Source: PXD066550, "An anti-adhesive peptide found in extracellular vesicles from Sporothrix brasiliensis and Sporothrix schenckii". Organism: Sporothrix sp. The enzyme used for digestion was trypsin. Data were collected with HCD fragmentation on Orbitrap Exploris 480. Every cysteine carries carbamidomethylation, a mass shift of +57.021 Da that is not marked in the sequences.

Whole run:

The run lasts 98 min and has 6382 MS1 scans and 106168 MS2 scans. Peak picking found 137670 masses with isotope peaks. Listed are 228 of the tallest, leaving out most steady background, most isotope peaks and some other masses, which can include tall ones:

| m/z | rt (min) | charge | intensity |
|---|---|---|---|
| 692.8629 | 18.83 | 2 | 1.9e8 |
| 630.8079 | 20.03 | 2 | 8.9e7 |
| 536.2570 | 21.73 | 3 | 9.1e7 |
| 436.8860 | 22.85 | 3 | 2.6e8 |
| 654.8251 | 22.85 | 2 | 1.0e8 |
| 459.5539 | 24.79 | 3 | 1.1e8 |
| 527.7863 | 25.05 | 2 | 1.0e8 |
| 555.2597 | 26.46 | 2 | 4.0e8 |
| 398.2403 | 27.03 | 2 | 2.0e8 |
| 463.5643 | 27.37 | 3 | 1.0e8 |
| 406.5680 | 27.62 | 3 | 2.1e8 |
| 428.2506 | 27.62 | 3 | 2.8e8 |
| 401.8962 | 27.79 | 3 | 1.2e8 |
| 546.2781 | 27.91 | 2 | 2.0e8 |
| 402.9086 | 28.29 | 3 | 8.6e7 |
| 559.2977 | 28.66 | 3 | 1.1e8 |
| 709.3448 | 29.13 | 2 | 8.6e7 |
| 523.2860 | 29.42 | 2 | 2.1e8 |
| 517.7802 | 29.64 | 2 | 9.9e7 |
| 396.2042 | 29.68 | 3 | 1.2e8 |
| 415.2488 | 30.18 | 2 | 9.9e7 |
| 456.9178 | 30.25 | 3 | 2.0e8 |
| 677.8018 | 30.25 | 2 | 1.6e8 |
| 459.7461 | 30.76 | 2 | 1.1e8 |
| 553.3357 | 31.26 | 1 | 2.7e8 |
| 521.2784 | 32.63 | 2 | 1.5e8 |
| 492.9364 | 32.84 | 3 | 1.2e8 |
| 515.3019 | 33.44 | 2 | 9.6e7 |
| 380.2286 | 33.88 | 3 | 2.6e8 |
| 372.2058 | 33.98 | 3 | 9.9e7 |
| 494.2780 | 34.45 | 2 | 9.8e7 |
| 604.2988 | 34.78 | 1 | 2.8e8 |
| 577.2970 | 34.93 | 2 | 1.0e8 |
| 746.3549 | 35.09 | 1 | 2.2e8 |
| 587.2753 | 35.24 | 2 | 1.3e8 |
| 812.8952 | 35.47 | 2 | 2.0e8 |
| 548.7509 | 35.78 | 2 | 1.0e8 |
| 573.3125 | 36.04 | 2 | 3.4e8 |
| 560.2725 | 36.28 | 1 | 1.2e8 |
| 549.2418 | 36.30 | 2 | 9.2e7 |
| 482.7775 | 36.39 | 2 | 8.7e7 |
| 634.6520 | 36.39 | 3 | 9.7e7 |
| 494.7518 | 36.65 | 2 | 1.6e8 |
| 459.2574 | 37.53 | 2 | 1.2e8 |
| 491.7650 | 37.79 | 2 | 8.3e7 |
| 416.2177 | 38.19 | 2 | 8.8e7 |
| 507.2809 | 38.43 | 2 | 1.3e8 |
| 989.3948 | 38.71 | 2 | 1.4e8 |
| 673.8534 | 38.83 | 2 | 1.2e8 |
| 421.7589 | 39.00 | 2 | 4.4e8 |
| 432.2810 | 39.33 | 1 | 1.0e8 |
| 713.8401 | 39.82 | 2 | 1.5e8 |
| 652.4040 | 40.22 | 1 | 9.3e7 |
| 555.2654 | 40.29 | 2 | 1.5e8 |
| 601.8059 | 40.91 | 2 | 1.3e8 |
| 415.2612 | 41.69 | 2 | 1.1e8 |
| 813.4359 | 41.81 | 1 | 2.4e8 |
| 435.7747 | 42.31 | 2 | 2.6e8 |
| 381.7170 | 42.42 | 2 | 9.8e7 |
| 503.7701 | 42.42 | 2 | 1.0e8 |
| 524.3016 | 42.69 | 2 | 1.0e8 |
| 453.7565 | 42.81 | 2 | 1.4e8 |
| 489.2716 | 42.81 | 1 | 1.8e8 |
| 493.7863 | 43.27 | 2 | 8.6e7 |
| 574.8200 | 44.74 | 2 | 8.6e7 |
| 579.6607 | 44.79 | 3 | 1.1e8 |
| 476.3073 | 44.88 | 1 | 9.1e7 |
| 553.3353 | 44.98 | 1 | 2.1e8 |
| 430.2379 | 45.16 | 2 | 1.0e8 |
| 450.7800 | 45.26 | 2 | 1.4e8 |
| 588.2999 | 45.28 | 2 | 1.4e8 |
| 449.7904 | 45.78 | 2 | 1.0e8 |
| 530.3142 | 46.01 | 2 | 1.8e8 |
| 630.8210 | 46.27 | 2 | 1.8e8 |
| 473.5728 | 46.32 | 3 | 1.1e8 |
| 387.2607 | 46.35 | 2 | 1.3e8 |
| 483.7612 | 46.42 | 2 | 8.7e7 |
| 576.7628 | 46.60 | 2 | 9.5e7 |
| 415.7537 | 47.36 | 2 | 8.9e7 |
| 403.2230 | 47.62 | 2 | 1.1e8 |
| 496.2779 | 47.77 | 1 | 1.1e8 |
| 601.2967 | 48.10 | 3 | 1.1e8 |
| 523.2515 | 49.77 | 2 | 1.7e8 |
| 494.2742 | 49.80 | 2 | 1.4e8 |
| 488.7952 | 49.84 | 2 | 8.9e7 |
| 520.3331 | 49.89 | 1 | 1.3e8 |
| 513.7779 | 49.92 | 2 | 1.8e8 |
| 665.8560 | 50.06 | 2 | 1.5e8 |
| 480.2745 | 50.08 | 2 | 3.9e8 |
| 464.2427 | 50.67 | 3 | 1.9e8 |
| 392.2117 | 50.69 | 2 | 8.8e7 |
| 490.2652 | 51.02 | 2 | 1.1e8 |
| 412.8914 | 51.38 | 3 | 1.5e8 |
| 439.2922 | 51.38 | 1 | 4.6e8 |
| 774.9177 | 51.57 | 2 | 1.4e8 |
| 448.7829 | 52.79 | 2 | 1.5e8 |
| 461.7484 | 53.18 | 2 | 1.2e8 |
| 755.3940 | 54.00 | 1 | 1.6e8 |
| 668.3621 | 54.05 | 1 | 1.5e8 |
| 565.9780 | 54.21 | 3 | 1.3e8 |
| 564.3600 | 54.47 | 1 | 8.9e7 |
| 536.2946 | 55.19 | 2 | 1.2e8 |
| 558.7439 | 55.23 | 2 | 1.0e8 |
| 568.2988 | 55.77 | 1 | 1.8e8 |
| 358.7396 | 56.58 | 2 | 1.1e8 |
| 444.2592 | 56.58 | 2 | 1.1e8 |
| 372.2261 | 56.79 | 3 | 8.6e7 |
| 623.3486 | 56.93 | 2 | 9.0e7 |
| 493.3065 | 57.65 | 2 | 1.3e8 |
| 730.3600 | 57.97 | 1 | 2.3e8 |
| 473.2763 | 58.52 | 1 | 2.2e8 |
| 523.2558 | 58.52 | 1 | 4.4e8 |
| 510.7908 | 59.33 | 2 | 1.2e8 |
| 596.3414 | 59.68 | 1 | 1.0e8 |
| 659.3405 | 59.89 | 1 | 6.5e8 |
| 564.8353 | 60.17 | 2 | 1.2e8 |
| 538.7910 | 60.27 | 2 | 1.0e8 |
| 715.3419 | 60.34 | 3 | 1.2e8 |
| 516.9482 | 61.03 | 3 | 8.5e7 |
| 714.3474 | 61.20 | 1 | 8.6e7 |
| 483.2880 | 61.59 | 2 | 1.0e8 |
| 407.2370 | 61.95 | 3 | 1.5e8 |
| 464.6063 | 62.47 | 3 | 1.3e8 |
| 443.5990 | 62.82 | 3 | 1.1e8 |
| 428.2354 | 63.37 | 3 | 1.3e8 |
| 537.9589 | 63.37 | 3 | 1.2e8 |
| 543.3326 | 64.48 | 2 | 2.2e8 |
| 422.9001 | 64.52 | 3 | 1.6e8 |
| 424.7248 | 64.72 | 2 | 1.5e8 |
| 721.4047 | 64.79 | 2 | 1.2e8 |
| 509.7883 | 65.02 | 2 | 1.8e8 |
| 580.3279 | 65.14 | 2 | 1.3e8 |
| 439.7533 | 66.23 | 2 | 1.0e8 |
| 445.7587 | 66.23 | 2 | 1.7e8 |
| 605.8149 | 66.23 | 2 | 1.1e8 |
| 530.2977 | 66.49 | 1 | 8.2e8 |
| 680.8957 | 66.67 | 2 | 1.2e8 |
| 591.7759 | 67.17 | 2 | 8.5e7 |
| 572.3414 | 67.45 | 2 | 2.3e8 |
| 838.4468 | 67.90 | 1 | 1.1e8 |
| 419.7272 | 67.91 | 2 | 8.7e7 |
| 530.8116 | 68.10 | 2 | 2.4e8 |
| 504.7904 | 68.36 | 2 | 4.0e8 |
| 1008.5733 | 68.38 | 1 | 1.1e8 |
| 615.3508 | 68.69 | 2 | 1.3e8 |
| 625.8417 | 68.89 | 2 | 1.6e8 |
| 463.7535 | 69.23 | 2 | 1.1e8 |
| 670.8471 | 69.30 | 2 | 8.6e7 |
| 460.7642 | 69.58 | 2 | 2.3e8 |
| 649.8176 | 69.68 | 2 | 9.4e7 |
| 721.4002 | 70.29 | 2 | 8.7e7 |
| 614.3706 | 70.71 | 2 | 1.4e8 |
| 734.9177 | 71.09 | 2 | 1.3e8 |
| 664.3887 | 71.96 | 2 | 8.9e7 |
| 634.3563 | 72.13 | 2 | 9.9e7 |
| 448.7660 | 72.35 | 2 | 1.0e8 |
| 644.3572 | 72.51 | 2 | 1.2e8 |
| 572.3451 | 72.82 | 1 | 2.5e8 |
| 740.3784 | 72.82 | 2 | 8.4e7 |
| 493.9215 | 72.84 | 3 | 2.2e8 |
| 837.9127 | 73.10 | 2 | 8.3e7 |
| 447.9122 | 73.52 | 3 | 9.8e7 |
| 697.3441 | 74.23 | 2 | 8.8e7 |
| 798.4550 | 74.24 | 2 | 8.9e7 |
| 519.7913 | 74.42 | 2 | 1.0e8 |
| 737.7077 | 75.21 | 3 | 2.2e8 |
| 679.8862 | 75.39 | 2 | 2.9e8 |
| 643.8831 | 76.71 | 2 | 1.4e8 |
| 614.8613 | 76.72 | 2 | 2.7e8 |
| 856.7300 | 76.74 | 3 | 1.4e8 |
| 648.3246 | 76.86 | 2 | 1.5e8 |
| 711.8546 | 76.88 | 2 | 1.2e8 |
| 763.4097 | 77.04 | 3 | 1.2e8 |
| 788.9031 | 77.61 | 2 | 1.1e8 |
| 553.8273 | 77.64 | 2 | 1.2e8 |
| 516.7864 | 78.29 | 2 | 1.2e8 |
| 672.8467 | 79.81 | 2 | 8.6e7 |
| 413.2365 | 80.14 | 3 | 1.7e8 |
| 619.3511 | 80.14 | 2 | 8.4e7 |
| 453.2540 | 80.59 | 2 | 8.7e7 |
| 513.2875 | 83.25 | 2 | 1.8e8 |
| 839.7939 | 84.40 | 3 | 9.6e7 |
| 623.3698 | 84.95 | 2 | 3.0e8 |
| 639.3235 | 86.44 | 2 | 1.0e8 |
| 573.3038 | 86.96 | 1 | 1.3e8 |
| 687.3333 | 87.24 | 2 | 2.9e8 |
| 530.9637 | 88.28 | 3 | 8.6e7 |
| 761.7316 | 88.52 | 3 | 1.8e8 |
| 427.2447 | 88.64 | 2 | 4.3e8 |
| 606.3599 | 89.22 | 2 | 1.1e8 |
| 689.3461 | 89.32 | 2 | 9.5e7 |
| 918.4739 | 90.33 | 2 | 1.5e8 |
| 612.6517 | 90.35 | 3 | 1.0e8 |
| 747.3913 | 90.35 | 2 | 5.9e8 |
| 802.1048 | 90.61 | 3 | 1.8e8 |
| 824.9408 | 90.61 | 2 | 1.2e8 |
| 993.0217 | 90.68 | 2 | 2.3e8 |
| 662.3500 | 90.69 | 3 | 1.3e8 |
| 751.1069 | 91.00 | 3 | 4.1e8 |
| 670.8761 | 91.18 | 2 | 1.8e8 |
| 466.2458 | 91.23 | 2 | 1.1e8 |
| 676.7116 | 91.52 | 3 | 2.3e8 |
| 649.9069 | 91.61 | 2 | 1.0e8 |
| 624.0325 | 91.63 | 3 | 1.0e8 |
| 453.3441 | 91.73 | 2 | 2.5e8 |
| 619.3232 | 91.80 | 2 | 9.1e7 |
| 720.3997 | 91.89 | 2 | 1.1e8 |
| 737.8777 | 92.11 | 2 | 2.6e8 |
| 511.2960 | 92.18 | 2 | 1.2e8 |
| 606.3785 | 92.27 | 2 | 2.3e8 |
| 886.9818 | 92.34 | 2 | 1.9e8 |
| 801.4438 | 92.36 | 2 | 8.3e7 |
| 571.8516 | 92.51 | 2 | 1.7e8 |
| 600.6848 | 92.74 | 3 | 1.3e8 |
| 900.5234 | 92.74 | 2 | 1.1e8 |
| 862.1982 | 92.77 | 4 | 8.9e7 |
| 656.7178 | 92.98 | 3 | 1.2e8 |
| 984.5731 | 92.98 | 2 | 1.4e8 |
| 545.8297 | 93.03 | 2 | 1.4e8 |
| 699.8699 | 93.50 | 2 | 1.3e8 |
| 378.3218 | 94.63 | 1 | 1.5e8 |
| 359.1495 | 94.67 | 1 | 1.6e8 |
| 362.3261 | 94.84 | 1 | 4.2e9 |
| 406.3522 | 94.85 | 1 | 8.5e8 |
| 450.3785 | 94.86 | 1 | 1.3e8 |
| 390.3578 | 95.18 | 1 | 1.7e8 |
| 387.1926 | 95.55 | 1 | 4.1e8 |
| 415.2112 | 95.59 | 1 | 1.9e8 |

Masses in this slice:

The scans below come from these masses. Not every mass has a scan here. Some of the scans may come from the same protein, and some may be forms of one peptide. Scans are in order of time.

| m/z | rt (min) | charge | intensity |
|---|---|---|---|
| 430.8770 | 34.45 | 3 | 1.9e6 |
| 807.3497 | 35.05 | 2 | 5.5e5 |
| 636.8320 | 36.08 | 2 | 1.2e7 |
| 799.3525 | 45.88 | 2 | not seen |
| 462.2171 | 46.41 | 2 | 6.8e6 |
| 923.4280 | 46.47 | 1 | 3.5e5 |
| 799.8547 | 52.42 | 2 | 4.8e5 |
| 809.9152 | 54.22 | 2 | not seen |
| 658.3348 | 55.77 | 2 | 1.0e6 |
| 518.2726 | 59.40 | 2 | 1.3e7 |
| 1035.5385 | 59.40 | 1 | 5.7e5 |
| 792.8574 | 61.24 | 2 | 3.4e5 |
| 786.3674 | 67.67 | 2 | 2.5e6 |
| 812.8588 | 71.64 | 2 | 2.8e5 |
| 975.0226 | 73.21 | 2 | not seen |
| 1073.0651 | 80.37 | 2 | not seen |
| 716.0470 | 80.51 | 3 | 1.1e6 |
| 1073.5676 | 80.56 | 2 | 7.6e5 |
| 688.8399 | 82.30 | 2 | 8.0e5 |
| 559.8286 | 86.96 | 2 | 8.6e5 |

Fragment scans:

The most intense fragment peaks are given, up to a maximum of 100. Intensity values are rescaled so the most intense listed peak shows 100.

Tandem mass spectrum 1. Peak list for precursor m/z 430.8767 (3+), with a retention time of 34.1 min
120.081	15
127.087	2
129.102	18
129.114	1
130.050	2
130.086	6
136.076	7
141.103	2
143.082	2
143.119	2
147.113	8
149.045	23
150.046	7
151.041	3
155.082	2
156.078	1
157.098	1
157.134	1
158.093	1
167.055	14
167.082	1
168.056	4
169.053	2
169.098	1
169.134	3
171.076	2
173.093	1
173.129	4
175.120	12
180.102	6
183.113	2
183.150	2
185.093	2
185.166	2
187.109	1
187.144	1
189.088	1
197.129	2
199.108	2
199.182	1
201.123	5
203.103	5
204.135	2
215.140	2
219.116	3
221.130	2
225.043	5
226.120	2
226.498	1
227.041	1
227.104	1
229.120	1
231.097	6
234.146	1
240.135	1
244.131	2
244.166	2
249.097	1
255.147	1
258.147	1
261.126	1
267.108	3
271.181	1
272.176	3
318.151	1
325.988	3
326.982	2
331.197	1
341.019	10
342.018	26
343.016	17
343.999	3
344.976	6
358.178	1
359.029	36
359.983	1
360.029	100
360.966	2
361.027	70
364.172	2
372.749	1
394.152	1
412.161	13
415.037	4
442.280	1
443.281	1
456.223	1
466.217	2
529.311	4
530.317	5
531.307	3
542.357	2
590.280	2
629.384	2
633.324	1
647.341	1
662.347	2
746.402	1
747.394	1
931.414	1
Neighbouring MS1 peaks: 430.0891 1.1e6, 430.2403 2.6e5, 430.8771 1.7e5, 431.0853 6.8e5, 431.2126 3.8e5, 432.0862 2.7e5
Identified fragments: y1 +K at 147.113 | y5 at 590.280 | y6²⁺ +H at 364.172 | y8²⁺ +GF at 466.217 | b2 +LM(+15.99) at 261.126 | y1-H2O at 129.102 | y1-NH3 at 130.086 | y2-NH3 at 258.147 | y4-H2O²⁺ at 229.120 | b2-CH4SO at 197.129 | immonium F at 120.081
Peptide candidates:
1) LM(+15.99)VGFHDEAQK 0.90
Protein: V-type proton ATPase catalytic subunit A (VMA1, A0ABP0DBY9, Sporothrix epigloea)

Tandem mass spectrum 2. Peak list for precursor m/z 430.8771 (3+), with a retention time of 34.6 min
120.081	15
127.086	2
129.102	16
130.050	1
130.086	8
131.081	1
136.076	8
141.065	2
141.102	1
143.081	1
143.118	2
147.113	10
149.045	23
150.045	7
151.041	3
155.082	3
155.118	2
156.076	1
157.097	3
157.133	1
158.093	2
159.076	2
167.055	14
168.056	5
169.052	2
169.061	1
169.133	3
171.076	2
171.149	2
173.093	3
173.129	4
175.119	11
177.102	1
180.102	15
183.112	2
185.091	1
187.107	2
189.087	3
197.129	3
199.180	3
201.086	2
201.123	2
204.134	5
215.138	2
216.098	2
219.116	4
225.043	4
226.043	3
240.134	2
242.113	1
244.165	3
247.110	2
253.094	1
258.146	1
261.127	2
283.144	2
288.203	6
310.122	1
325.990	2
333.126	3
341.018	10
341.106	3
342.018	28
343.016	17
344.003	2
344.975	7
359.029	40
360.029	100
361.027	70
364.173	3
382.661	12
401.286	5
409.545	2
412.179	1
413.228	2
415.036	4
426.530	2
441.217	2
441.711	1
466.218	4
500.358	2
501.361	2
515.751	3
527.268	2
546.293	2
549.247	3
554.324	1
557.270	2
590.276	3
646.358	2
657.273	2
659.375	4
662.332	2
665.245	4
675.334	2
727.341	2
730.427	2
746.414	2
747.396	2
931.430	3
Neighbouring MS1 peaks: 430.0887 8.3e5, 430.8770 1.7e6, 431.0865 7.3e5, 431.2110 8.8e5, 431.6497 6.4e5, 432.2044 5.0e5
Same precursor as scan 1. Shared peaks include scan 1's b2, y1, y5, y6²⁺ and y8²⁺.
Identified fragments: y1 +K at 147.113 | y5 at 590.276 | y6 +H at 727.341 | y6²⁺ at 364.173 | y8 +GF at 931.430 | y8²⁺ at 466.218 | y9²⁺ +V at 515.751 | b2 +LM(+15.99) at 261.127 | y1-H2O at 129.102 | y1-NH3 at 130.086 | y2-NH3 at 258.146 | b2-CH4SO at 197.129 | prec-CH4SO³⁺ at 409.545 | immonium F at 120.081
Peptide candidates:
1) LM(+15.99)VGFHDEAQK 0.90
Protein: V-type proton ATPase catalytic subunit A (VMA1, A0ABP0DBY9, Sporothrix epigloea)

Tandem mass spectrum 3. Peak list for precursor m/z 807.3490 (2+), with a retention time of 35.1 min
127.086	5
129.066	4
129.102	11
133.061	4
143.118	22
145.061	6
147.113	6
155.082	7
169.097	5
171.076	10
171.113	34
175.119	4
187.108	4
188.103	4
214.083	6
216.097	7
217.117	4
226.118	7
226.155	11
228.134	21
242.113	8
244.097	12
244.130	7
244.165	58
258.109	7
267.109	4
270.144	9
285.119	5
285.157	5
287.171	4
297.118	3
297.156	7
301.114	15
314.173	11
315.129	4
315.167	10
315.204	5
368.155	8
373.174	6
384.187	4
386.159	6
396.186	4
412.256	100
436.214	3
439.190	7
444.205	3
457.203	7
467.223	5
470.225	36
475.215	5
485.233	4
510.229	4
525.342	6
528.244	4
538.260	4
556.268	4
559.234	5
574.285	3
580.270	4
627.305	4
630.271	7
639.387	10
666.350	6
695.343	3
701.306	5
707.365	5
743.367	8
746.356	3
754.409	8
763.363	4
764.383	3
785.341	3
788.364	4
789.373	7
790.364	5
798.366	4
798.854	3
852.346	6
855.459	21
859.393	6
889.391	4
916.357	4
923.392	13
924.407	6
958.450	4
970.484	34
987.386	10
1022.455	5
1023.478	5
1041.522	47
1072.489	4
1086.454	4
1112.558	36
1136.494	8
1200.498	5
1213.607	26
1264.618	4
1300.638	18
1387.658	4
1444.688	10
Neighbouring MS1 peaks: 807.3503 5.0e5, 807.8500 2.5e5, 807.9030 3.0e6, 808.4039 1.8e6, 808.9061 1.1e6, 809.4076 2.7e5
Identified fragments: y1 +R at 175.119 | y4 +SSS at 436.214 | y8 at 916.357 | y9 +A at 987.386 | y10 +V at 1086.454 | y11 +N at 1200.498 | b3 +DQG at 301.114 | b5 +LN at 528.244 | b6 +V at 627.305 | y8-CH4SO at 852.346 | y9-CH4SO at 923.392 | y10-CH4SO at 1022.455 | y11-CH4SO at 1136.494 | b4-H2O at 396.186 | b5-H2O at 510.229 | a2 at 216.097
Peptide candidates:
1) DQGLNVAM(+15.99)M(+15.99)ADSSSR 0.90
Protein: V-type proton ATPase catalytic subunit A (VMA1, A0ABP0DBY9, Sporothrix epigloea)

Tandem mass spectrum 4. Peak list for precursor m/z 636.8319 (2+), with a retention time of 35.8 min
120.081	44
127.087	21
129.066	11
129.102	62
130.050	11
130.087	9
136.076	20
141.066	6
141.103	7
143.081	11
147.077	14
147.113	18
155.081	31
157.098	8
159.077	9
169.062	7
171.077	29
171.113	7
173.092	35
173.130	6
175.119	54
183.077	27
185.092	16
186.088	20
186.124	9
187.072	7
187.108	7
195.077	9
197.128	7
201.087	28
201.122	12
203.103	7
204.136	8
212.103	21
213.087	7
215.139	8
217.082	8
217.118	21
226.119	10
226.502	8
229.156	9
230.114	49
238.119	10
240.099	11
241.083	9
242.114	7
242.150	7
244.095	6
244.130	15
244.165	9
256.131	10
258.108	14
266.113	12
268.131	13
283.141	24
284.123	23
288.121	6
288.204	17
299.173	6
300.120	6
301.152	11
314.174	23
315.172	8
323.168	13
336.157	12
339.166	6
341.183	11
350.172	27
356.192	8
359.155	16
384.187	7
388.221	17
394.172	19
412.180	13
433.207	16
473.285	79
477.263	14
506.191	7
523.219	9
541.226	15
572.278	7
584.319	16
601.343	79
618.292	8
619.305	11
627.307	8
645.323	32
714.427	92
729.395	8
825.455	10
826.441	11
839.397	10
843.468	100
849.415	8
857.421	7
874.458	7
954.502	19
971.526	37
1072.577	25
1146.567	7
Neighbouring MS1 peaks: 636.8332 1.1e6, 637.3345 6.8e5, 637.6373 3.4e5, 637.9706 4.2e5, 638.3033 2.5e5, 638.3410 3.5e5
Identified fragments: y1 +R at 175.119 | y2 +L at 288.204 | y4 +GQ at 473.285 | y5 +Q at 601.343 | y6 +L at 714.427 | y7 +E at 843.468 | y8 +Q at 971.526 | y9 +T at 1072.577 | b2 +EA at 201.087 | y5-NH3 at 584.319 | y7-H2O at 825.455 | y7-NH3 at 826.441 | y8-NH3 at 954.502 | y8-H2O²⁺ at 477.263 | b2-H2O at 183.077 | b3-H2O at 284.123 | b4-H2O at 412.180 | b5-H2O at 541.226 | b8-H2O at 839.397 | a2 at 173.092 | int. QG at 186.088 | int. TQ-H2O at 212.103 | int. TQ at 230.114 | int. QE-H2O at 240.099 | int. LQ at 242.150 | int. QE at 258.108 | int. ATQ-H2O at 283.141 | int. LQG at 299.173 | int. ATQ at 301.152 | int. TQE at 359.155
Peptide candidates:
1) EATQELQGQLR 0.99
Protein: V-type proton ATPase catalytic subunit A (VMA1, A0ABP0DBY9, Sporothrix epigloea)

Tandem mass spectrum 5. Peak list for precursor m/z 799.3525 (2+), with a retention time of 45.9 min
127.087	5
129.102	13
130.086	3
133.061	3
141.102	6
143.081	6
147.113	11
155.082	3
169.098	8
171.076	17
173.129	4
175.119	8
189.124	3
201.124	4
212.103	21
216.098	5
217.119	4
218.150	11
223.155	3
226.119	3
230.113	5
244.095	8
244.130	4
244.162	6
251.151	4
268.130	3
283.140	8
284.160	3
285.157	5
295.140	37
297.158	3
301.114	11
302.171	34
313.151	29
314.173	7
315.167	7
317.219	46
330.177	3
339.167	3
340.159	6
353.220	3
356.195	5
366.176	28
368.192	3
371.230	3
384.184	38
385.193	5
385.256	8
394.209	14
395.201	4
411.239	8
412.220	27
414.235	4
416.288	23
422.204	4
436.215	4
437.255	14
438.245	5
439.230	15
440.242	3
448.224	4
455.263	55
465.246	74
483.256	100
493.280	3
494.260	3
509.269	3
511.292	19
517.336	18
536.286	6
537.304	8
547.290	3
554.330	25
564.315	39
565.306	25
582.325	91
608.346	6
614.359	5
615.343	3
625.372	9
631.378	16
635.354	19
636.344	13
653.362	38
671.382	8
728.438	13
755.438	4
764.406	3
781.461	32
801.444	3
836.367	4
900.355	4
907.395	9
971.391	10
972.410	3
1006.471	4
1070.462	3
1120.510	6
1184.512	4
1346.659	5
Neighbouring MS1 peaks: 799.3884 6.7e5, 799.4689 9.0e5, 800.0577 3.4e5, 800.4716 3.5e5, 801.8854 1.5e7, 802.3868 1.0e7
Compared with scan 3, this peptide measures about 15.99 Da lighter. The peaks in common include that scan's b3, y1 and y4. Moved by the same mass: that scan's y8 to 900.355, y9 to 971.391, y10 to 1070.462, y11 to 1184.512.
Identified fragments: y1 +R at 175.119 | y4 +SSS at 436.215 | y8 at 900.355 | y9 +A at 971.391 | y10 +V at 1070.462 | y11 +N at 1184.512 | b2 +DQ at 244.095 | b3 +G at 301.114 | y9-CH4SO at 907.395 | y11-CH4SO at 1120.510 | a2 at 216.098
Peptide candidates:
1) DQGLNVAM(+15.99)MADSSSR 0.60
2) DQGLNVAMM(+15.99)ADSSSR 0.30
The site of the modification is ambiguous.
Protein: V-type proton ATPase catalytic subunit A (VMA1, A0ABP0DBY9, Sporothrix epigloea)

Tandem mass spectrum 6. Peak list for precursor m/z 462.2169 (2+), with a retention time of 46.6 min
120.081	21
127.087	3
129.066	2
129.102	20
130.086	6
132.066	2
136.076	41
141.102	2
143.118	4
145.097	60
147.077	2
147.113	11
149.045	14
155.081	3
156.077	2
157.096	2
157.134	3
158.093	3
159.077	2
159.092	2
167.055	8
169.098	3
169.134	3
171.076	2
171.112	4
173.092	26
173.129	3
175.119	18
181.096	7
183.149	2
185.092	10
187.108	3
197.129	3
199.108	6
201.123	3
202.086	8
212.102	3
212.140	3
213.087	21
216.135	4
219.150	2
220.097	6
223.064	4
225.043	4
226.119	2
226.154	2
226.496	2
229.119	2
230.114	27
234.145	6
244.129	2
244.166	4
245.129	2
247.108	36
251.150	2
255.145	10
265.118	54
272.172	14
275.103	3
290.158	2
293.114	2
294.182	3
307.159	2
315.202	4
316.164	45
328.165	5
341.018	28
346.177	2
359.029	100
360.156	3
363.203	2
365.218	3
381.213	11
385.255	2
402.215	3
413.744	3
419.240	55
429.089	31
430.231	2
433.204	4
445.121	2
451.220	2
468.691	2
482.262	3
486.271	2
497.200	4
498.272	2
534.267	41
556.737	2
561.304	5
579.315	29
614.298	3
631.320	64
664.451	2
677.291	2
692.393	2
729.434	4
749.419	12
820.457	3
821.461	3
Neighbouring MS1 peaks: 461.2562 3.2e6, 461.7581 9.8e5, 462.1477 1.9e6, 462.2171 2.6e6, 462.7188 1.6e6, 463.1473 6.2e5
Identified fragments: y1 +R at 175.119 | y2 +P at 272.172 | y3 +F at 419.240 | y4 +D at 534.267 | y5 +P at 631.320 | y5²⁺ at 316.164 | b2 +EY at 293.114 | y1-NH3 at 158.093 | y2-NH3 at 255.145 | y3-NH3 at 402.215 | y5-NH3 at 614.298 | y5-H2O²⁺ at 307.159 | b2-H2O at 275.103 | a2 at 265.118 | int. PDF at 360.156 | immonium F at 120.081 | immonium Y at 136.076
Peptide candidates:
1) EYPDFPR 0.95
Protein: V-type proton ATPase catalytic subunit A (VMA1, A0ABP0DBY9, Sporothrix epigloea) (or a close relative)
Apparently also in the isolation window: TAGLPTFSK (2+, m/z 461.26): y1 at 147.113 | b2 at 173.092 | b3 at 230.114 | y2 at 234.145 | y3 at 381.213 | y4 at 482.262 | y5 at 579.315 | y7 at 749.419 | y8 at 820.457

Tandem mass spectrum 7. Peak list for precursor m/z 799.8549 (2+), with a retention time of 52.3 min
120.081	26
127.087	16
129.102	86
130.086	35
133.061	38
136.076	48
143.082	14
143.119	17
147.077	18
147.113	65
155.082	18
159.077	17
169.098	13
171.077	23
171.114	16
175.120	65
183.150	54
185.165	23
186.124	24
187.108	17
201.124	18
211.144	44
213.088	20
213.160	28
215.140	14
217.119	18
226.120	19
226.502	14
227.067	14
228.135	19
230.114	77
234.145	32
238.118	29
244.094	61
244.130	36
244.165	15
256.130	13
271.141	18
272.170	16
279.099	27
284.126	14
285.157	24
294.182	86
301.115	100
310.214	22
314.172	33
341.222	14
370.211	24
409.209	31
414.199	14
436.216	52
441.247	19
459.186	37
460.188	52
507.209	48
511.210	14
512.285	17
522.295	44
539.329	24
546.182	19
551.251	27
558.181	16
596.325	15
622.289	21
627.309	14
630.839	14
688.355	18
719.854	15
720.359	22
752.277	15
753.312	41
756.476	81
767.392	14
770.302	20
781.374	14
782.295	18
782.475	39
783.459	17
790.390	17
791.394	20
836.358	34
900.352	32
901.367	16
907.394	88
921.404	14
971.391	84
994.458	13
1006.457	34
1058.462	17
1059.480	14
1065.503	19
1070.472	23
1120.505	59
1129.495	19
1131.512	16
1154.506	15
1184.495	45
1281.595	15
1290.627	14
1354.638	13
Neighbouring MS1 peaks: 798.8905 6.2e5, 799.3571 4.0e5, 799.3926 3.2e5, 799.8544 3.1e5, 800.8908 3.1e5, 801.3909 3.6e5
Identified fragments: y1 +R at 175.120 | y4 +SSS at 436.216 | y5 +D at 551.251 | y6 +A at 622.289 | y7 +M at 753.312 | y8 +M(+15.99) at 900.352 | y9 +A at 971.391 | y10 +V at 1070.472 | y11 +N at 1184.495 | b2 +DQ at 244.094 | b3 +G at 301.115 | b4 +L at 414.199 | b6 +NV at 627.309 | y8-CH4SO at 836.358 | y9-CH4SO at 907.394 | y10-CH4SO at 1006.457 | y11-CH4SO at 1120.505 | b2-NH3 at 227.067 | b5-NH3 at 511.210 | int. GLN at 285.157
Peptide candidates:
1) DQGLNVAM(+15.99)MADSSSR with an M+1 precursor 0.95
Protein: V-type proton ATPase catalytic subunit A (VMA1, A0ABP0DBY9, Sporothrix epigloea)

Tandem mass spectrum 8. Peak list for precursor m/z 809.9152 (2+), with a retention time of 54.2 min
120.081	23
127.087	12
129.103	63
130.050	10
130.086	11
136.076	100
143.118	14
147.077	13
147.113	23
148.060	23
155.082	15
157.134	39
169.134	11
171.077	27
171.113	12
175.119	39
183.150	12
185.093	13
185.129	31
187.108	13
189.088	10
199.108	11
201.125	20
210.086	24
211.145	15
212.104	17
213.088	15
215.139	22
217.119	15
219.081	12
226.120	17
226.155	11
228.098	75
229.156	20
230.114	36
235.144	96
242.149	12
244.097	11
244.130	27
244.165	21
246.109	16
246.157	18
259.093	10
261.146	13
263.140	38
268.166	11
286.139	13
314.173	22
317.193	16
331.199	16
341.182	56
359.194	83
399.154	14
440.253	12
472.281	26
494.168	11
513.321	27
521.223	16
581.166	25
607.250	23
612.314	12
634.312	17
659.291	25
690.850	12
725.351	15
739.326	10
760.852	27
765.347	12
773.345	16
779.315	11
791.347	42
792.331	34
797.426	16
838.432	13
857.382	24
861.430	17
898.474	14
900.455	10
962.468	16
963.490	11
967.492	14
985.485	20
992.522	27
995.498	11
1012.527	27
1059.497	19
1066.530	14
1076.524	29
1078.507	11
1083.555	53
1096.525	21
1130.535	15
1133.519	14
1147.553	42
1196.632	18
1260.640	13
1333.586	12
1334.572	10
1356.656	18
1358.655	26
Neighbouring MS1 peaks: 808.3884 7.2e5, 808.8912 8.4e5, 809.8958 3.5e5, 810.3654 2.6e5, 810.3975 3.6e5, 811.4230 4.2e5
Identified fragments: y1 +R at 175.119 | y2 +A at 246.157 | y3 +A at 317.193 | y5 +PV at 513.321 | y8 +SNM(+15.99) at 861.430 | y9 +T at 962.468 | y10 +N at 1076.524 | y11 +A at 1147.553 | y12 +I at 1260.640 | b2 +(+43.01)-TT at 246.109 | b3 +L at 359.194 | b4 +I at 472.281 | y8-CH4SO at 797.426 | y9-CH4SO at 898.474 | y10-NH3 at 1059.497 | y11-CH4SO at 1083.555 | y11-NH3 at 1130.535 | b2-H2O at 228.098 | b3-H2O at 341.182 | b13-NH3 at 1356.656 | a3 at 331.199 | int. VAA at 242.149 | int. PVA at 268.166
Peptide candidates:
1) (+43.01)-TTLIANTSNM(+15.99)PVAAR 0.90
Protein: V-type proton ATPase catalytic subunit A (VMA1, A0ABP0DBY9, Sporothrix epigloea)

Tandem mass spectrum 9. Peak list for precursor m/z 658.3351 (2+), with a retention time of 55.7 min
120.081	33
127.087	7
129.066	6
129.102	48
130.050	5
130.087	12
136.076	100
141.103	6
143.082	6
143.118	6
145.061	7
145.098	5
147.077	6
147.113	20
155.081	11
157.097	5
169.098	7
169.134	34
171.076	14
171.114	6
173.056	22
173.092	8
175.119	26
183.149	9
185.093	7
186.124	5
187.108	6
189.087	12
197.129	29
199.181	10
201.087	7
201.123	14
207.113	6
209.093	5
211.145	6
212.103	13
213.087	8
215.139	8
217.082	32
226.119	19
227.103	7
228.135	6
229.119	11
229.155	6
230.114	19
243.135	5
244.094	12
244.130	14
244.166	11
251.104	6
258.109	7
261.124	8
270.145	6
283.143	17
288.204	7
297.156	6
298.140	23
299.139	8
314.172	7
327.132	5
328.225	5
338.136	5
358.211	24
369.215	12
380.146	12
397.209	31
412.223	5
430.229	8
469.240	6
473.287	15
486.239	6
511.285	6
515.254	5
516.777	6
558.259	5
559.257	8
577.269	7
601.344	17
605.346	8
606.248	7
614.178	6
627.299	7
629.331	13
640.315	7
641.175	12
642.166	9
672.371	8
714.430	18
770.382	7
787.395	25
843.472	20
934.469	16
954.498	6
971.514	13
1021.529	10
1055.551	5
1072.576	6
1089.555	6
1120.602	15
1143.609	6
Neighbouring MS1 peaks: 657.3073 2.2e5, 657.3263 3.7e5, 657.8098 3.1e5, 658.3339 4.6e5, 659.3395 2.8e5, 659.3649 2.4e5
Relative to scan 4, this peptide measures about 43.01 Da heavier. Recurring here: that scan's y1, y2, y4, y5, y6, y7 and y9. Shifted by that mass: scan 4's b2 to 244.094.
Identified fragments: y1 +R at 175.119 | y2 +L at 288.204 | y4 +GQ at 473.287 | y5 +Q at 601.344 | y6 +L at 714.430 | y7 +E at 843.472 | y9 +TQ at 1072.576 | y10 +A at 1143.609 | b1 +(+43.01)-E at 173.056 | b2 +A at 244.094 | y8-NH3 at 954.498 | y9-NH3 at 1055.551 | b3-H2O at 327.132 | a1 at 145.061
Peptide candidates:
1) (+43.01)-EATQELQGQLR 0.90
Protein: V-type proton ATPase catalytic subunit A (VMA1, A0ABP0DBY9, Sporothrix epigloea)

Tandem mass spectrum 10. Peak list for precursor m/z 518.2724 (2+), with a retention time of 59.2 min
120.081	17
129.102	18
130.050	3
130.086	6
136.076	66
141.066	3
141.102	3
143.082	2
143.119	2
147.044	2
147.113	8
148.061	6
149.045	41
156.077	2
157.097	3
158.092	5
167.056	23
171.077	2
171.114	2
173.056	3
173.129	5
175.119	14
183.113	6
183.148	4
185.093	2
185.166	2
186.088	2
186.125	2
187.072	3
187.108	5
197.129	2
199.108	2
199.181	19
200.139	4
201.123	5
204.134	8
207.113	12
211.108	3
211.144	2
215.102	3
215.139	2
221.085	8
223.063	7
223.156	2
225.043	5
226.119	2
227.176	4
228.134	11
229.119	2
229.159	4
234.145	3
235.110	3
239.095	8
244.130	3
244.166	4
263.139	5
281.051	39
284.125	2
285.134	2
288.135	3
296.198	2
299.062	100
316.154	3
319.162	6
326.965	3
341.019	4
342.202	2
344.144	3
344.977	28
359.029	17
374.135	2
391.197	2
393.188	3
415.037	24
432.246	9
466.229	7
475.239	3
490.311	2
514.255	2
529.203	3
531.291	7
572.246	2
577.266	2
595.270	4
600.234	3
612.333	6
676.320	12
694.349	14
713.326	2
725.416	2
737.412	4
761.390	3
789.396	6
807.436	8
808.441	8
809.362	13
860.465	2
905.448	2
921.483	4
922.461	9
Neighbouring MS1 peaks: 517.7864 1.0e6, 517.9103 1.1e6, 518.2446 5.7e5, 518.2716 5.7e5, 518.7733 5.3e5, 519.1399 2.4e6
Identified fragments: y1 +K at 147.113 | y2 +G at 204.134 | y3 +D at 319.162 | y4 +F at 466.229 | y5 +E at 595.270 | y6 +V at 694.349 | y7 +D at 809.362 | y8 +L at 922.461 | b2 +IL at 227.176 | b3 +D at 342.202 | y1-H2O at 129.102 | y1-NH3 at 130.086 | y2-H2O at 186.125 | y2-NH3 at 187.108 | y5-H2O at 577.266 | y6-H2O at 676.320 | a2 at 199.181 | immonium F at 120.081
Peptide candidates:
1) ILDVEFDGK 0.99
Protein: V-type proton ATPase catalytic subunit A (VMA1, A0ABP0DBY9, Sporothrix epigloea)

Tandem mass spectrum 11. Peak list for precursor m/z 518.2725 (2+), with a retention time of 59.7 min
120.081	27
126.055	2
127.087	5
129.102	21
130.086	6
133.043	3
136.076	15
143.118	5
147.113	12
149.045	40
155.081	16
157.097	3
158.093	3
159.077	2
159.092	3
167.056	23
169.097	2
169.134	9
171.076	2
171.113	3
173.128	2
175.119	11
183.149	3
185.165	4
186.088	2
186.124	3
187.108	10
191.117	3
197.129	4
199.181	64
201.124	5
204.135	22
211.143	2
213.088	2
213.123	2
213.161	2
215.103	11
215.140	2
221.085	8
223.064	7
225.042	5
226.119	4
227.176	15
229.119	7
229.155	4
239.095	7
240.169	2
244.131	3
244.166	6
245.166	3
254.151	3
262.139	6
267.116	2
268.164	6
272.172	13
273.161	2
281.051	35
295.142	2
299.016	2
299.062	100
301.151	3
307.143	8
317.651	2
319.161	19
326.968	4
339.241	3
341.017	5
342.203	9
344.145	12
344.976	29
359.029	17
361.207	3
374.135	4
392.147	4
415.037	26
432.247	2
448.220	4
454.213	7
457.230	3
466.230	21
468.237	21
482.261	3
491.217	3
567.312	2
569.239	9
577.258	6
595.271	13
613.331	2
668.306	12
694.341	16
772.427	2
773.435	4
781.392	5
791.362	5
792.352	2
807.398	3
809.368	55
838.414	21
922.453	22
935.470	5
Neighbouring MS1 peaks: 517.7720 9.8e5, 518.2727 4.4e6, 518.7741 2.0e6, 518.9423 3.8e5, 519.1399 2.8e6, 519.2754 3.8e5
Same precursor as scan 10. Shared peaks include that scan's y1, y2, y3, y4, y5, y6, y7 and y8.
Identified fragments: y1 +K at 147.113 | y2 +G at 204.135 | y3 +D at 319.161 | y4 +F at 466.230 | y5 +E at 595.271 | y6 +V at 694.341 | y7 +D at 809.368 | y8 +L at 922.453 | b2 +IL at 227.176 | b3 +D at 342.203 | y1-H2O at 129.102 | y1-NH3 at 130.086 | y2-H2O at 186.124 | y2-NH3 at 187.108 | y3-H2O at 301.151 | y4-H2O at 448.220 | y5-H2O at 577.258 | y7-H2O at 791.362 | a2 at 199.181 | int. DVE at 344.145 | int. EFD-H2O at 374.135 | int. EFD at 392.147 | int. LDVE at 457.230 | int. DVEF at 491.217 | immonium F at 120.081
Peptide candidates:
1) ILDVEFDGK 0.99
Protein: V-type proton ATPase catalytic subunit A (VMA1, A0ABP0DBY9, Sporothrix epigloea)

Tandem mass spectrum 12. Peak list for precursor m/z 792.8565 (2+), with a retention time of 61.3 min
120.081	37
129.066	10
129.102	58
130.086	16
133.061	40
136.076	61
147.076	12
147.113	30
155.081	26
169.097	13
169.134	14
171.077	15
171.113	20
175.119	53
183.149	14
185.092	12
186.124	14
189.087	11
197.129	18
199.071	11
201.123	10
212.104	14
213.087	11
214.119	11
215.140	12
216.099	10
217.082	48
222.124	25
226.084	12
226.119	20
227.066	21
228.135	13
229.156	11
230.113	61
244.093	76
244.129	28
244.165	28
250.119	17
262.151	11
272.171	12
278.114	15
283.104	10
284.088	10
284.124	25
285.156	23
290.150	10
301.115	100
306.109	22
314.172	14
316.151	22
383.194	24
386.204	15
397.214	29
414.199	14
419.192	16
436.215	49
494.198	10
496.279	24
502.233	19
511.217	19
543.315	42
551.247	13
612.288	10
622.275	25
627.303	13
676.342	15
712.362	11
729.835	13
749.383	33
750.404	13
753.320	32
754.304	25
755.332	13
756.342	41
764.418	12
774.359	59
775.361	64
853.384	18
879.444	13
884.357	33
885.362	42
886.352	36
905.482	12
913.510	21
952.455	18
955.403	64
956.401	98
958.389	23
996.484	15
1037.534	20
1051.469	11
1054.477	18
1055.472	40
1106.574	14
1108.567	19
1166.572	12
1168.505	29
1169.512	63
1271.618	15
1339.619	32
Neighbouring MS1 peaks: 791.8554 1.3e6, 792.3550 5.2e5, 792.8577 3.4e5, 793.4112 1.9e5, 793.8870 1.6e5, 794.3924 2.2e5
Identified fragments: y1 +R at 175.119 | y2 +S at 262.151 | y4 +SS at 436.215 | y5 +D at 551.247 | y6 +A at 622.275 | y7 +M at 753.320 | y8 +M at 884.357 | y9 +A at 955.403 | y10 +V at 1054.477 | y11 +N at 1168.505 | b2 +DQ at 244.093 | b3 +G at 301.115 | b4 +L at 414.199 | b6 +NV at 627.303 | y4-NH3 at 419.192 | b2-H2O at 226.084 | b2-NH3 at 227.066 | b3-H2O at 283.104 | b3-NH3 at 284.088 | b5-NH3 at 511.217 | a2 at 216.099 | a4 at 386.204 | int. GLN at 285.156 | y8 M+1 at 885.362 | y9 M+1 at 956.401 | y10 M+1 at 1055.472 | y11 M+1 at 1169.512
Peptide candidates:
1) DQGLNVAMMADSSSR with an M+3 precursor 0.98
Protein: V-type proton ATPase catalytic subunit A (VMA1, A0ABP0DBY9, Sporothrix epigloea)

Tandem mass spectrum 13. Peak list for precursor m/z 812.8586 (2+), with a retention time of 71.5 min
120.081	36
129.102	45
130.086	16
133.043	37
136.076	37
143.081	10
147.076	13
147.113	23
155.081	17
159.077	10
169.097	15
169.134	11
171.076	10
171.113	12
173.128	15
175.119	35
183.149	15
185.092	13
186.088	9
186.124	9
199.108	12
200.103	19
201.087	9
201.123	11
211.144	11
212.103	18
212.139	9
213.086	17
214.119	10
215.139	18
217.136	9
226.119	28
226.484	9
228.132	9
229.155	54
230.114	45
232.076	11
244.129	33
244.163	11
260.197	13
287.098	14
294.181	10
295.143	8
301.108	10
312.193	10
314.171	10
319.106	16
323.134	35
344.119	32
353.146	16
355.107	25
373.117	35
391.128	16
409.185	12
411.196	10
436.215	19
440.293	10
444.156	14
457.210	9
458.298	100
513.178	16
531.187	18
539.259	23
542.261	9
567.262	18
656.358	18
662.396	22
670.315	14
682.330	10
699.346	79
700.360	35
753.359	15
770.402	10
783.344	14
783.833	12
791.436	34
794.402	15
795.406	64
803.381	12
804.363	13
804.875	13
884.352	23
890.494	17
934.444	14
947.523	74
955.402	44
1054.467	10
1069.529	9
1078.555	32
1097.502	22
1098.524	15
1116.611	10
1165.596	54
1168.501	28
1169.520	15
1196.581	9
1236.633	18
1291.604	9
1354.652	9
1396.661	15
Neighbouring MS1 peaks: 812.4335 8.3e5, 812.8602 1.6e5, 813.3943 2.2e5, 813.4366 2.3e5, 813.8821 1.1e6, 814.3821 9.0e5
Identified fragments: y1 +R at 175.119 | y4 +SSS at 436.215 | y8 at 884.352 | y9 +A at 955.402 | y10 +V at 1054.467 | y11 +N at 1168.501 | b2 +(+43.01)-DQ at 287.098 | b3 +G at 344.119 | b4 +L at 457.210 | b6 +NV at 670.315
Peptide candidates:
1) (+43.01)-DQGLNVAMMADSSSR 0.40
Protein: V-type proton ATPase catalytic subunit A (VMA1, A0ABP0DBY9, Sporothrix epigloea), if the peptide is right

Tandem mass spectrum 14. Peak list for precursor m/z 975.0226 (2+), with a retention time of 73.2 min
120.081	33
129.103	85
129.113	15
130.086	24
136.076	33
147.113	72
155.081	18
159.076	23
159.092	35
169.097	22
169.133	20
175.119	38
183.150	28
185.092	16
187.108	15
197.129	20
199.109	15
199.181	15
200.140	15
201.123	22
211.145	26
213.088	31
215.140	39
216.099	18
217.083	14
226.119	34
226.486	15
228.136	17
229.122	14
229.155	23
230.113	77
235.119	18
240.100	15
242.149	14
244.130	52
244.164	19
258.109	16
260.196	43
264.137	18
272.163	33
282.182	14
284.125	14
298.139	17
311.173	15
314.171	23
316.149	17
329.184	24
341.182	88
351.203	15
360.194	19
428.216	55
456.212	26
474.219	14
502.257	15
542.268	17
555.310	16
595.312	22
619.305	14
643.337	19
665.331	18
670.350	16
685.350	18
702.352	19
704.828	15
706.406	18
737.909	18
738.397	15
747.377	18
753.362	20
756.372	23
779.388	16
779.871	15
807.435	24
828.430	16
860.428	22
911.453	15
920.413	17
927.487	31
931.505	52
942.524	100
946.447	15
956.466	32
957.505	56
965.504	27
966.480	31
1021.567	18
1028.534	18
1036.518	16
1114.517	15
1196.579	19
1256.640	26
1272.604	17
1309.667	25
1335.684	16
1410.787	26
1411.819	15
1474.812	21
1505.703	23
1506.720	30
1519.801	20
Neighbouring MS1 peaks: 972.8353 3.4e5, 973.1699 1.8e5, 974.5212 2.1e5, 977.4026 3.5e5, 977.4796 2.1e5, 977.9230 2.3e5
Identified fragments: y1 +K at 147.113 | y2 +I at 260.196 | y7 at 807.435 | y9 +TL at 1021.567 | y13 at 1474.812 | y13²⁺ at 737.909 | b2 +SA at 159.076 | b3 +L at 272.163 | b5 +SD at 474.219 | b9 at 927.487 | b10 +T at 1028.534 | b12 +LD at 1256.640 | b13²⁺ +M(+15.99) at 702.352 | y1-H2O at 129.103 | y1-NH3 at 130.086 | b4-H2O at 341.182 | b5-H2O at 456.212 | b15-H2O²⁺ at 779.388 | b15-NH3²⁺ at 779.871 | a3 at 244.164 | prec-CH4SO²⁺ at 942.524 | prec-H2O²⁺ at 965.504 | int. LSD-H2O at 298.139 | int. LSD at 316.149
Peptide candidates:
1) SALSDPDKITLDM(+15.99)ATLIK with an M+1 precursor 0.99
Protein: V-type proton ATPase catalytic subunit A (VMA1, A0ABP0DBY9, Sporothrix epigloea)

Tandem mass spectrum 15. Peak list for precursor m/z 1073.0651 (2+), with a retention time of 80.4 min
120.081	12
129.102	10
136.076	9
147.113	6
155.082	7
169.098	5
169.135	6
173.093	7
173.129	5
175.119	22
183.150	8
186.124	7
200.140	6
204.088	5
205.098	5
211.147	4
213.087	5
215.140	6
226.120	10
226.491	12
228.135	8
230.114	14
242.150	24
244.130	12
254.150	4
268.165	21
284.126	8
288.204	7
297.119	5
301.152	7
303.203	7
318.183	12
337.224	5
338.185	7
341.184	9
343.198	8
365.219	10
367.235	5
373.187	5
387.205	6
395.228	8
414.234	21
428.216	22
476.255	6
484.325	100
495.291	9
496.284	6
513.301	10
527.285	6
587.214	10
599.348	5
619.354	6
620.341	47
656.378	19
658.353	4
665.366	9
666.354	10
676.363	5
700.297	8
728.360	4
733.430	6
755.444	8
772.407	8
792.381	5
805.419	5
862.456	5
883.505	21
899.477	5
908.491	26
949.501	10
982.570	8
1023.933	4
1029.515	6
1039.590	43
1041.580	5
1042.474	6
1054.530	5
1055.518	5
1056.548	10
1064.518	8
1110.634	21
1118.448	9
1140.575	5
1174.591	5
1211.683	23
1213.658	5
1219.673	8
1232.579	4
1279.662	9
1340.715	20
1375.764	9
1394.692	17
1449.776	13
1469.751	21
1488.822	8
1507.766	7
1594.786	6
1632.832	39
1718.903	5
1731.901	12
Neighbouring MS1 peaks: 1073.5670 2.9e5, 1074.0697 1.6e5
Identified fragments: y1 +R at 175.119 | y2 +L at 288.204 | y4 +PV at 484.325 | y5 +D at 599.348 | y6 +G at 656.378 | y7 +V at 755.444 | y8 +Q at 883.505 | y9 +V at 982.570 | y10 +G at 1039.590 | y11 +A at 1110.634 | y12 +T at 1211.683 | y13 +E at 1340.715 | y14 +E at 1469.751 | y15 +Y at 1632.832 | y16 +V at 1731.901 | b2 +AT at 173.093 | b4 +IQ at 414.234 | b5 +V at 513.301 | b6 +Y at 676.363 | b7 +E at 805.419 | b2-H2O at 155.082 | b3-H2O at 268.165 | b5-H2O at 495.291 | b5-NH3 at 496.284 | b6-H2O at 658.353 | int. QV-CO at 200.140 | int. DP at 213.087 | int. TI at 215.140 | int. QV at 228.135 | int. TAG at 230.114 | int. IQ at 242.150 | int. TIQ at 343.198 | immonium Y at 136.076
Peptide candidates:
1) ATIQVYEETAGVQVGDPVLR 0.99
Protein: V-type proton ATPase catalytic subunit A (VMA1, A0ABP0DBY9, Sporothrix epigloea)

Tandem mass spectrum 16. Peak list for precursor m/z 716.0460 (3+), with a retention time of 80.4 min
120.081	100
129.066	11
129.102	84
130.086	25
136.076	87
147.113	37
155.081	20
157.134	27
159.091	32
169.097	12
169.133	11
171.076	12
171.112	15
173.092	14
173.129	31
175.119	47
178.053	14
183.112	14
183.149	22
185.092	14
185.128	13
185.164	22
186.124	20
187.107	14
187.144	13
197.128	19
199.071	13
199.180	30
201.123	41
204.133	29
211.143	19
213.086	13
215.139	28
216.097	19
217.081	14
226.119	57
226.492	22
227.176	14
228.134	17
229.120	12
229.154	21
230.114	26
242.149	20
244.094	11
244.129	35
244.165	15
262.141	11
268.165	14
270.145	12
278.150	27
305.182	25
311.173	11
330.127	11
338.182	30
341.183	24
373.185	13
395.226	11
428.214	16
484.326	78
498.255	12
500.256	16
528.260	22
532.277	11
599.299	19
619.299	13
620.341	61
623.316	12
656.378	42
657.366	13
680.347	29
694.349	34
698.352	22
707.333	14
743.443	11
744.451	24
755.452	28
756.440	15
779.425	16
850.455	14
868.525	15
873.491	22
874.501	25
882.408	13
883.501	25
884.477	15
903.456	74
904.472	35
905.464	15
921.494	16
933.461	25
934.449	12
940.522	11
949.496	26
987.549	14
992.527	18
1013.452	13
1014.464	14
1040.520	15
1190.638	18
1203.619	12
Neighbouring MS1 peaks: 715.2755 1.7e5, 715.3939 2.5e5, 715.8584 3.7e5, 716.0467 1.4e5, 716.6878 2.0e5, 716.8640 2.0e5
Identified fragments: y1 +R at 175.119 | y4 +PVL at 484.326 | y6 +GD at 656.378 | y7 +V at 755.452 | y8 +Q at 883.501 | b2 +AT at 173.092 | b8 at 934.449 | b2-H2O at 155.081 | b3-H2O at 268.165 | immonium Y at 136.076
Peptide candidates:
1) ATIQVYEETAGVQVGDPVLR with an M+1 precursor 0.90
Protein: V-type proton ATPase catalytic subunit A (VMA1, A0ABP0DBY9, Sporothrix epigloea)

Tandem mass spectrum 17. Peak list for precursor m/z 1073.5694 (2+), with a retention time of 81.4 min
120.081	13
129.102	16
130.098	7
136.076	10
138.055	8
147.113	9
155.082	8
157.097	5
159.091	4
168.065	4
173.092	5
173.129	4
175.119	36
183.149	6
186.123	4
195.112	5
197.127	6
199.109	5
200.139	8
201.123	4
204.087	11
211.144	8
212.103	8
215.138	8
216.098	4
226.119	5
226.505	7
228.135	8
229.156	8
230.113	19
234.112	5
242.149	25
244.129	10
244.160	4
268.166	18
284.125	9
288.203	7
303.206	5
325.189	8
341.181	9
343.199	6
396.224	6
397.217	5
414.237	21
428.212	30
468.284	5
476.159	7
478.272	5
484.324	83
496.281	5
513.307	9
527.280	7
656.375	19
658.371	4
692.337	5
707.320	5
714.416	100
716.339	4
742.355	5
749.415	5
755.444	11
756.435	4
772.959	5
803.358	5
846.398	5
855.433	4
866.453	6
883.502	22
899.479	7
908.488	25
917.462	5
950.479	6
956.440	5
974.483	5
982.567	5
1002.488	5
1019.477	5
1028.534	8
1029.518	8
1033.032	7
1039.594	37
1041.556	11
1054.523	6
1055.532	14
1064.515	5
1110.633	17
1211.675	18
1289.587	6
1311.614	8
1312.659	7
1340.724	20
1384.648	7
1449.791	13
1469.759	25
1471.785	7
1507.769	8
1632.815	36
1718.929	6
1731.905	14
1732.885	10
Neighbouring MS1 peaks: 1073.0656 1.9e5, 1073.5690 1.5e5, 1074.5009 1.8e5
Identified fragments: y1 +R at 175.119 | y2 +L at 288.203 | y4 +PV at 484.324 | y6 +GD at 656.375 | y7 +V at 755.444 | y8 +Q at 883.502 | y9 +V at 982.567 | y10 +G at 1039.594 | y11 +A at 1110.633 | y12 +T at 1211.675 | y13 +E at 1340.724 | y14 +E at 1469.759 | y15 +Y at 1632.815 | y16 +V at 1731.905 | y16²⁺ at 866.453 | b2 +AT at 173.092 | b4 +IQ at 414.237 | b5 +V at 513.307 | y19-H2O²⁺ at 1028.534 | b2-H2O at 155.082 | b3-H2O at 268.166 | b4-H2O at 396.224 | b5-NH3 at 496.281 | int. TAG-H2O at 212.103 | int. AGV at 228.135 | int. TAG at 230.113 | int. TIQ-H2O at 325.189 | int. TIQ at 343.199 | immonium Y at 136.076
Peptide candidates:
1) ATIQVYEETAGVQVGDPVLR with an M+1 precursor 0.99
Protein: V-type proton ATPase catalytic subunit A (VMA1, A0ABP0DBY9, Sporothrix epigloea)

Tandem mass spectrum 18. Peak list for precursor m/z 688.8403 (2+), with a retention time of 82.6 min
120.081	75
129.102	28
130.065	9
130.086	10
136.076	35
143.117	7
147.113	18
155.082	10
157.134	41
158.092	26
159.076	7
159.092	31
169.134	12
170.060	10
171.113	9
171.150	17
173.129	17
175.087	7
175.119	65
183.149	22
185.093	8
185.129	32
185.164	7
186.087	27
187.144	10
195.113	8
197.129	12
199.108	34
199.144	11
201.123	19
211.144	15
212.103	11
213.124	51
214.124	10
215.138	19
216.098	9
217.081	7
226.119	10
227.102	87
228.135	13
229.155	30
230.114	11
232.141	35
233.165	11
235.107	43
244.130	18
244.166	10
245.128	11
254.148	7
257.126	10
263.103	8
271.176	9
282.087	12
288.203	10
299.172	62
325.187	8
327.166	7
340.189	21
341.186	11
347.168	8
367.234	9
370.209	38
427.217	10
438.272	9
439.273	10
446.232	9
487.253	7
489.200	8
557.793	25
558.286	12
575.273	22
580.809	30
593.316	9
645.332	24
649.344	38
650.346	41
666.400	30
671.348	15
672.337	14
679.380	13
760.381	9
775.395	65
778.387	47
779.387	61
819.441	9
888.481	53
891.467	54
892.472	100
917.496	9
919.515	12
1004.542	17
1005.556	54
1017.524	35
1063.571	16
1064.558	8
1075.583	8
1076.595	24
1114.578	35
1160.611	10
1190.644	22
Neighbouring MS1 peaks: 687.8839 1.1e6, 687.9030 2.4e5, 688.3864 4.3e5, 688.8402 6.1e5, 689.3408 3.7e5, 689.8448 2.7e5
Identified fragments: y1 +R at 175.119 | y2 +G at 232.141 | y3 +D at 347.168 | y4 +V at 446.232 | y5 +E at 575.273 | y7 +SI at 775.395 | y8 +L at 888.481 | y9 +E at 1017.524 | y10 +P at 1114.578 | y10²⁺ at 557.793 | b2 +DF at 263.103 | b4 +PE at 489.200 | y1-NH3 at 158.092 | a2 at 235.107 | int. PEL at 340.189 | int. PELS at 427.217 | int. FPEL at 487.253 | immonium F at 120.081
Peptide candidates:
1) DFPELSIEVDGR 0.99
Protein: V-type proton ATPase catalytic subunit A (VMA1, A0ABP0DBY9, Sporothrix epigloea)

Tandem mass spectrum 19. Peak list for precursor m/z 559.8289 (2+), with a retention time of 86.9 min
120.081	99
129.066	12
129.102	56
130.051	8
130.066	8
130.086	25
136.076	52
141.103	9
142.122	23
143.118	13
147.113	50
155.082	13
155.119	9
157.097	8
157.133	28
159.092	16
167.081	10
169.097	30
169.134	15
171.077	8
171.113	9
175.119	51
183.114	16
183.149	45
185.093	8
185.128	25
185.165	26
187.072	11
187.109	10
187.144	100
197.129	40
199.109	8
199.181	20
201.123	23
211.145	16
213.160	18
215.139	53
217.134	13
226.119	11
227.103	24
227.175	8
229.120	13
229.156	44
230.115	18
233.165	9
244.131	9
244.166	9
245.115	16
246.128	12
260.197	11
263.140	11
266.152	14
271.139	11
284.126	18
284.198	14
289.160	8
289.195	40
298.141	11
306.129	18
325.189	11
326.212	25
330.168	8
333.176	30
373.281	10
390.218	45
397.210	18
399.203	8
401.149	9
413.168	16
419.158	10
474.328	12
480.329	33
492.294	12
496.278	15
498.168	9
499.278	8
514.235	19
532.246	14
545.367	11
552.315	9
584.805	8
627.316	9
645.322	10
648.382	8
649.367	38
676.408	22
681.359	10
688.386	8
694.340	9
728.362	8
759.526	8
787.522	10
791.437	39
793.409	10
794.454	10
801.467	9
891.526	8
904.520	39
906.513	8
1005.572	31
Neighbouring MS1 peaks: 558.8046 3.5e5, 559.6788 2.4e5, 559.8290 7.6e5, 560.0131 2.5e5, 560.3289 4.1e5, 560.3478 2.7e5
Identified fragments: y1 +K at 147.113 | y2 +I at 260.197 | y3 +L at 373.281 | y4 +T at 474.328 | y5 +A at 545.367 | y6 +M at 676.408 | y7 +D at 791.437 | y8 +L at 904.520 | y9 +T at 1005.572 | b2 +IT at 215.139 | b6 at 645.322 | y1-H2O at 129.102 | y1-NH3 at 130.086 | b2-H2O at 197.129 | b6-H2O at 627.316 | b7-H2O at 728.362 | a2 at 187.144 | int. TLD at 330.168 | int. DMAT at 419.158
Peptide candidates:
1) ITLDMATLIK 0.99
Protein: V-type proton ATPase catalytic subunit A (VMA1, A0ABP0DBY9, Sporothrix epigloea)

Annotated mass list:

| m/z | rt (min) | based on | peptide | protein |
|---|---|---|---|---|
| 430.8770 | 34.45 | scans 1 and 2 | LM(+15.99)VGFHDEAQK | VMA1 |
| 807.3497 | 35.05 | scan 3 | DQGLNVAM(+15.99)M(+15.99)ADSSSR | VMA1 |
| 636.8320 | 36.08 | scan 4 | EATQELQGQLR | VMA1 |
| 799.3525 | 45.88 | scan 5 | DQGLNVAM(+15.99)MADSSSR (site uncertain) | VMA1 |
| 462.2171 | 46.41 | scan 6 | EYPDFPR | VMA1 (or a close relative) |
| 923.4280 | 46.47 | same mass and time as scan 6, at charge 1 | EYPDFPR | VMA1 (or a close relative) |
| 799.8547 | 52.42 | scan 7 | DQGLNVAM(+15.99)MADSSSR with an M+1 precursor | VMA1 |
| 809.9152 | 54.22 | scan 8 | (+43.01)-TTLIANTSNM(+15.99)PVAAR | VMA1 |
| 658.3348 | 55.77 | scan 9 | (+43.01)-EATQELQGQLR | VMA1 |
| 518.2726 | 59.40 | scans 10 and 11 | ILDVEFDGK | VMA1 |
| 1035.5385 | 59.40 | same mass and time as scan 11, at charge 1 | ILDVEFDGK | VMA1 |
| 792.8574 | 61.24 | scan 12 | DQGLNVAMMADSSSR with an M+3 precursor | VMA1 |
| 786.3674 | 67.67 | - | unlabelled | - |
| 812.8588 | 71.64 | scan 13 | (+43.01)-DQGLNVAMMADSSSR (only a guess) | VMA1, if the peptide is right |
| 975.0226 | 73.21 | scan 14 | SALSDPDKITLDM(+15.99)ATLIK with an M+1 precursor | VMA1 |
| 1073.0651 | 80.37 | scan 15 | ATIQVYEETAGVQVGDPVLR | VMA1 |
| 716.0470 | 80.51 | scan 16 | ATIQVYEETAGVQVGDPVLR with an M+1 precursor | VMA1 |
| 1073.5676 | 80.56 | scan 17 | ATIQVYEETAGVQVGDPVLR with an M+1 precursor | VMA1 |
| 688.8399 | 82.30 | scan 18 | DFPELSIEVDGR | VMA1 |
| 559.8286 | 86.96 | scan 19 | ITLDMATLIK | VMA1 |

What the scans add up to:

- Scans 1, 2, 3, 4, 5, 6, 7, 8, 9, 10, 11, 12, 14, 15, 16, 17, 18 and 19: 10 peptides of V-type proton ATPase catalytic subunit A (VMA1, A0ABP0DBY9, Sporothrix epigloea). These scans cover residues 48-67, 176-184, 275-286, 294-308, 324-338, 453-459, 484-501, 528-538 and 551-561 of its 596 residues. 1 of the peptides could also come from a close relative. Scan 13 may belong here too.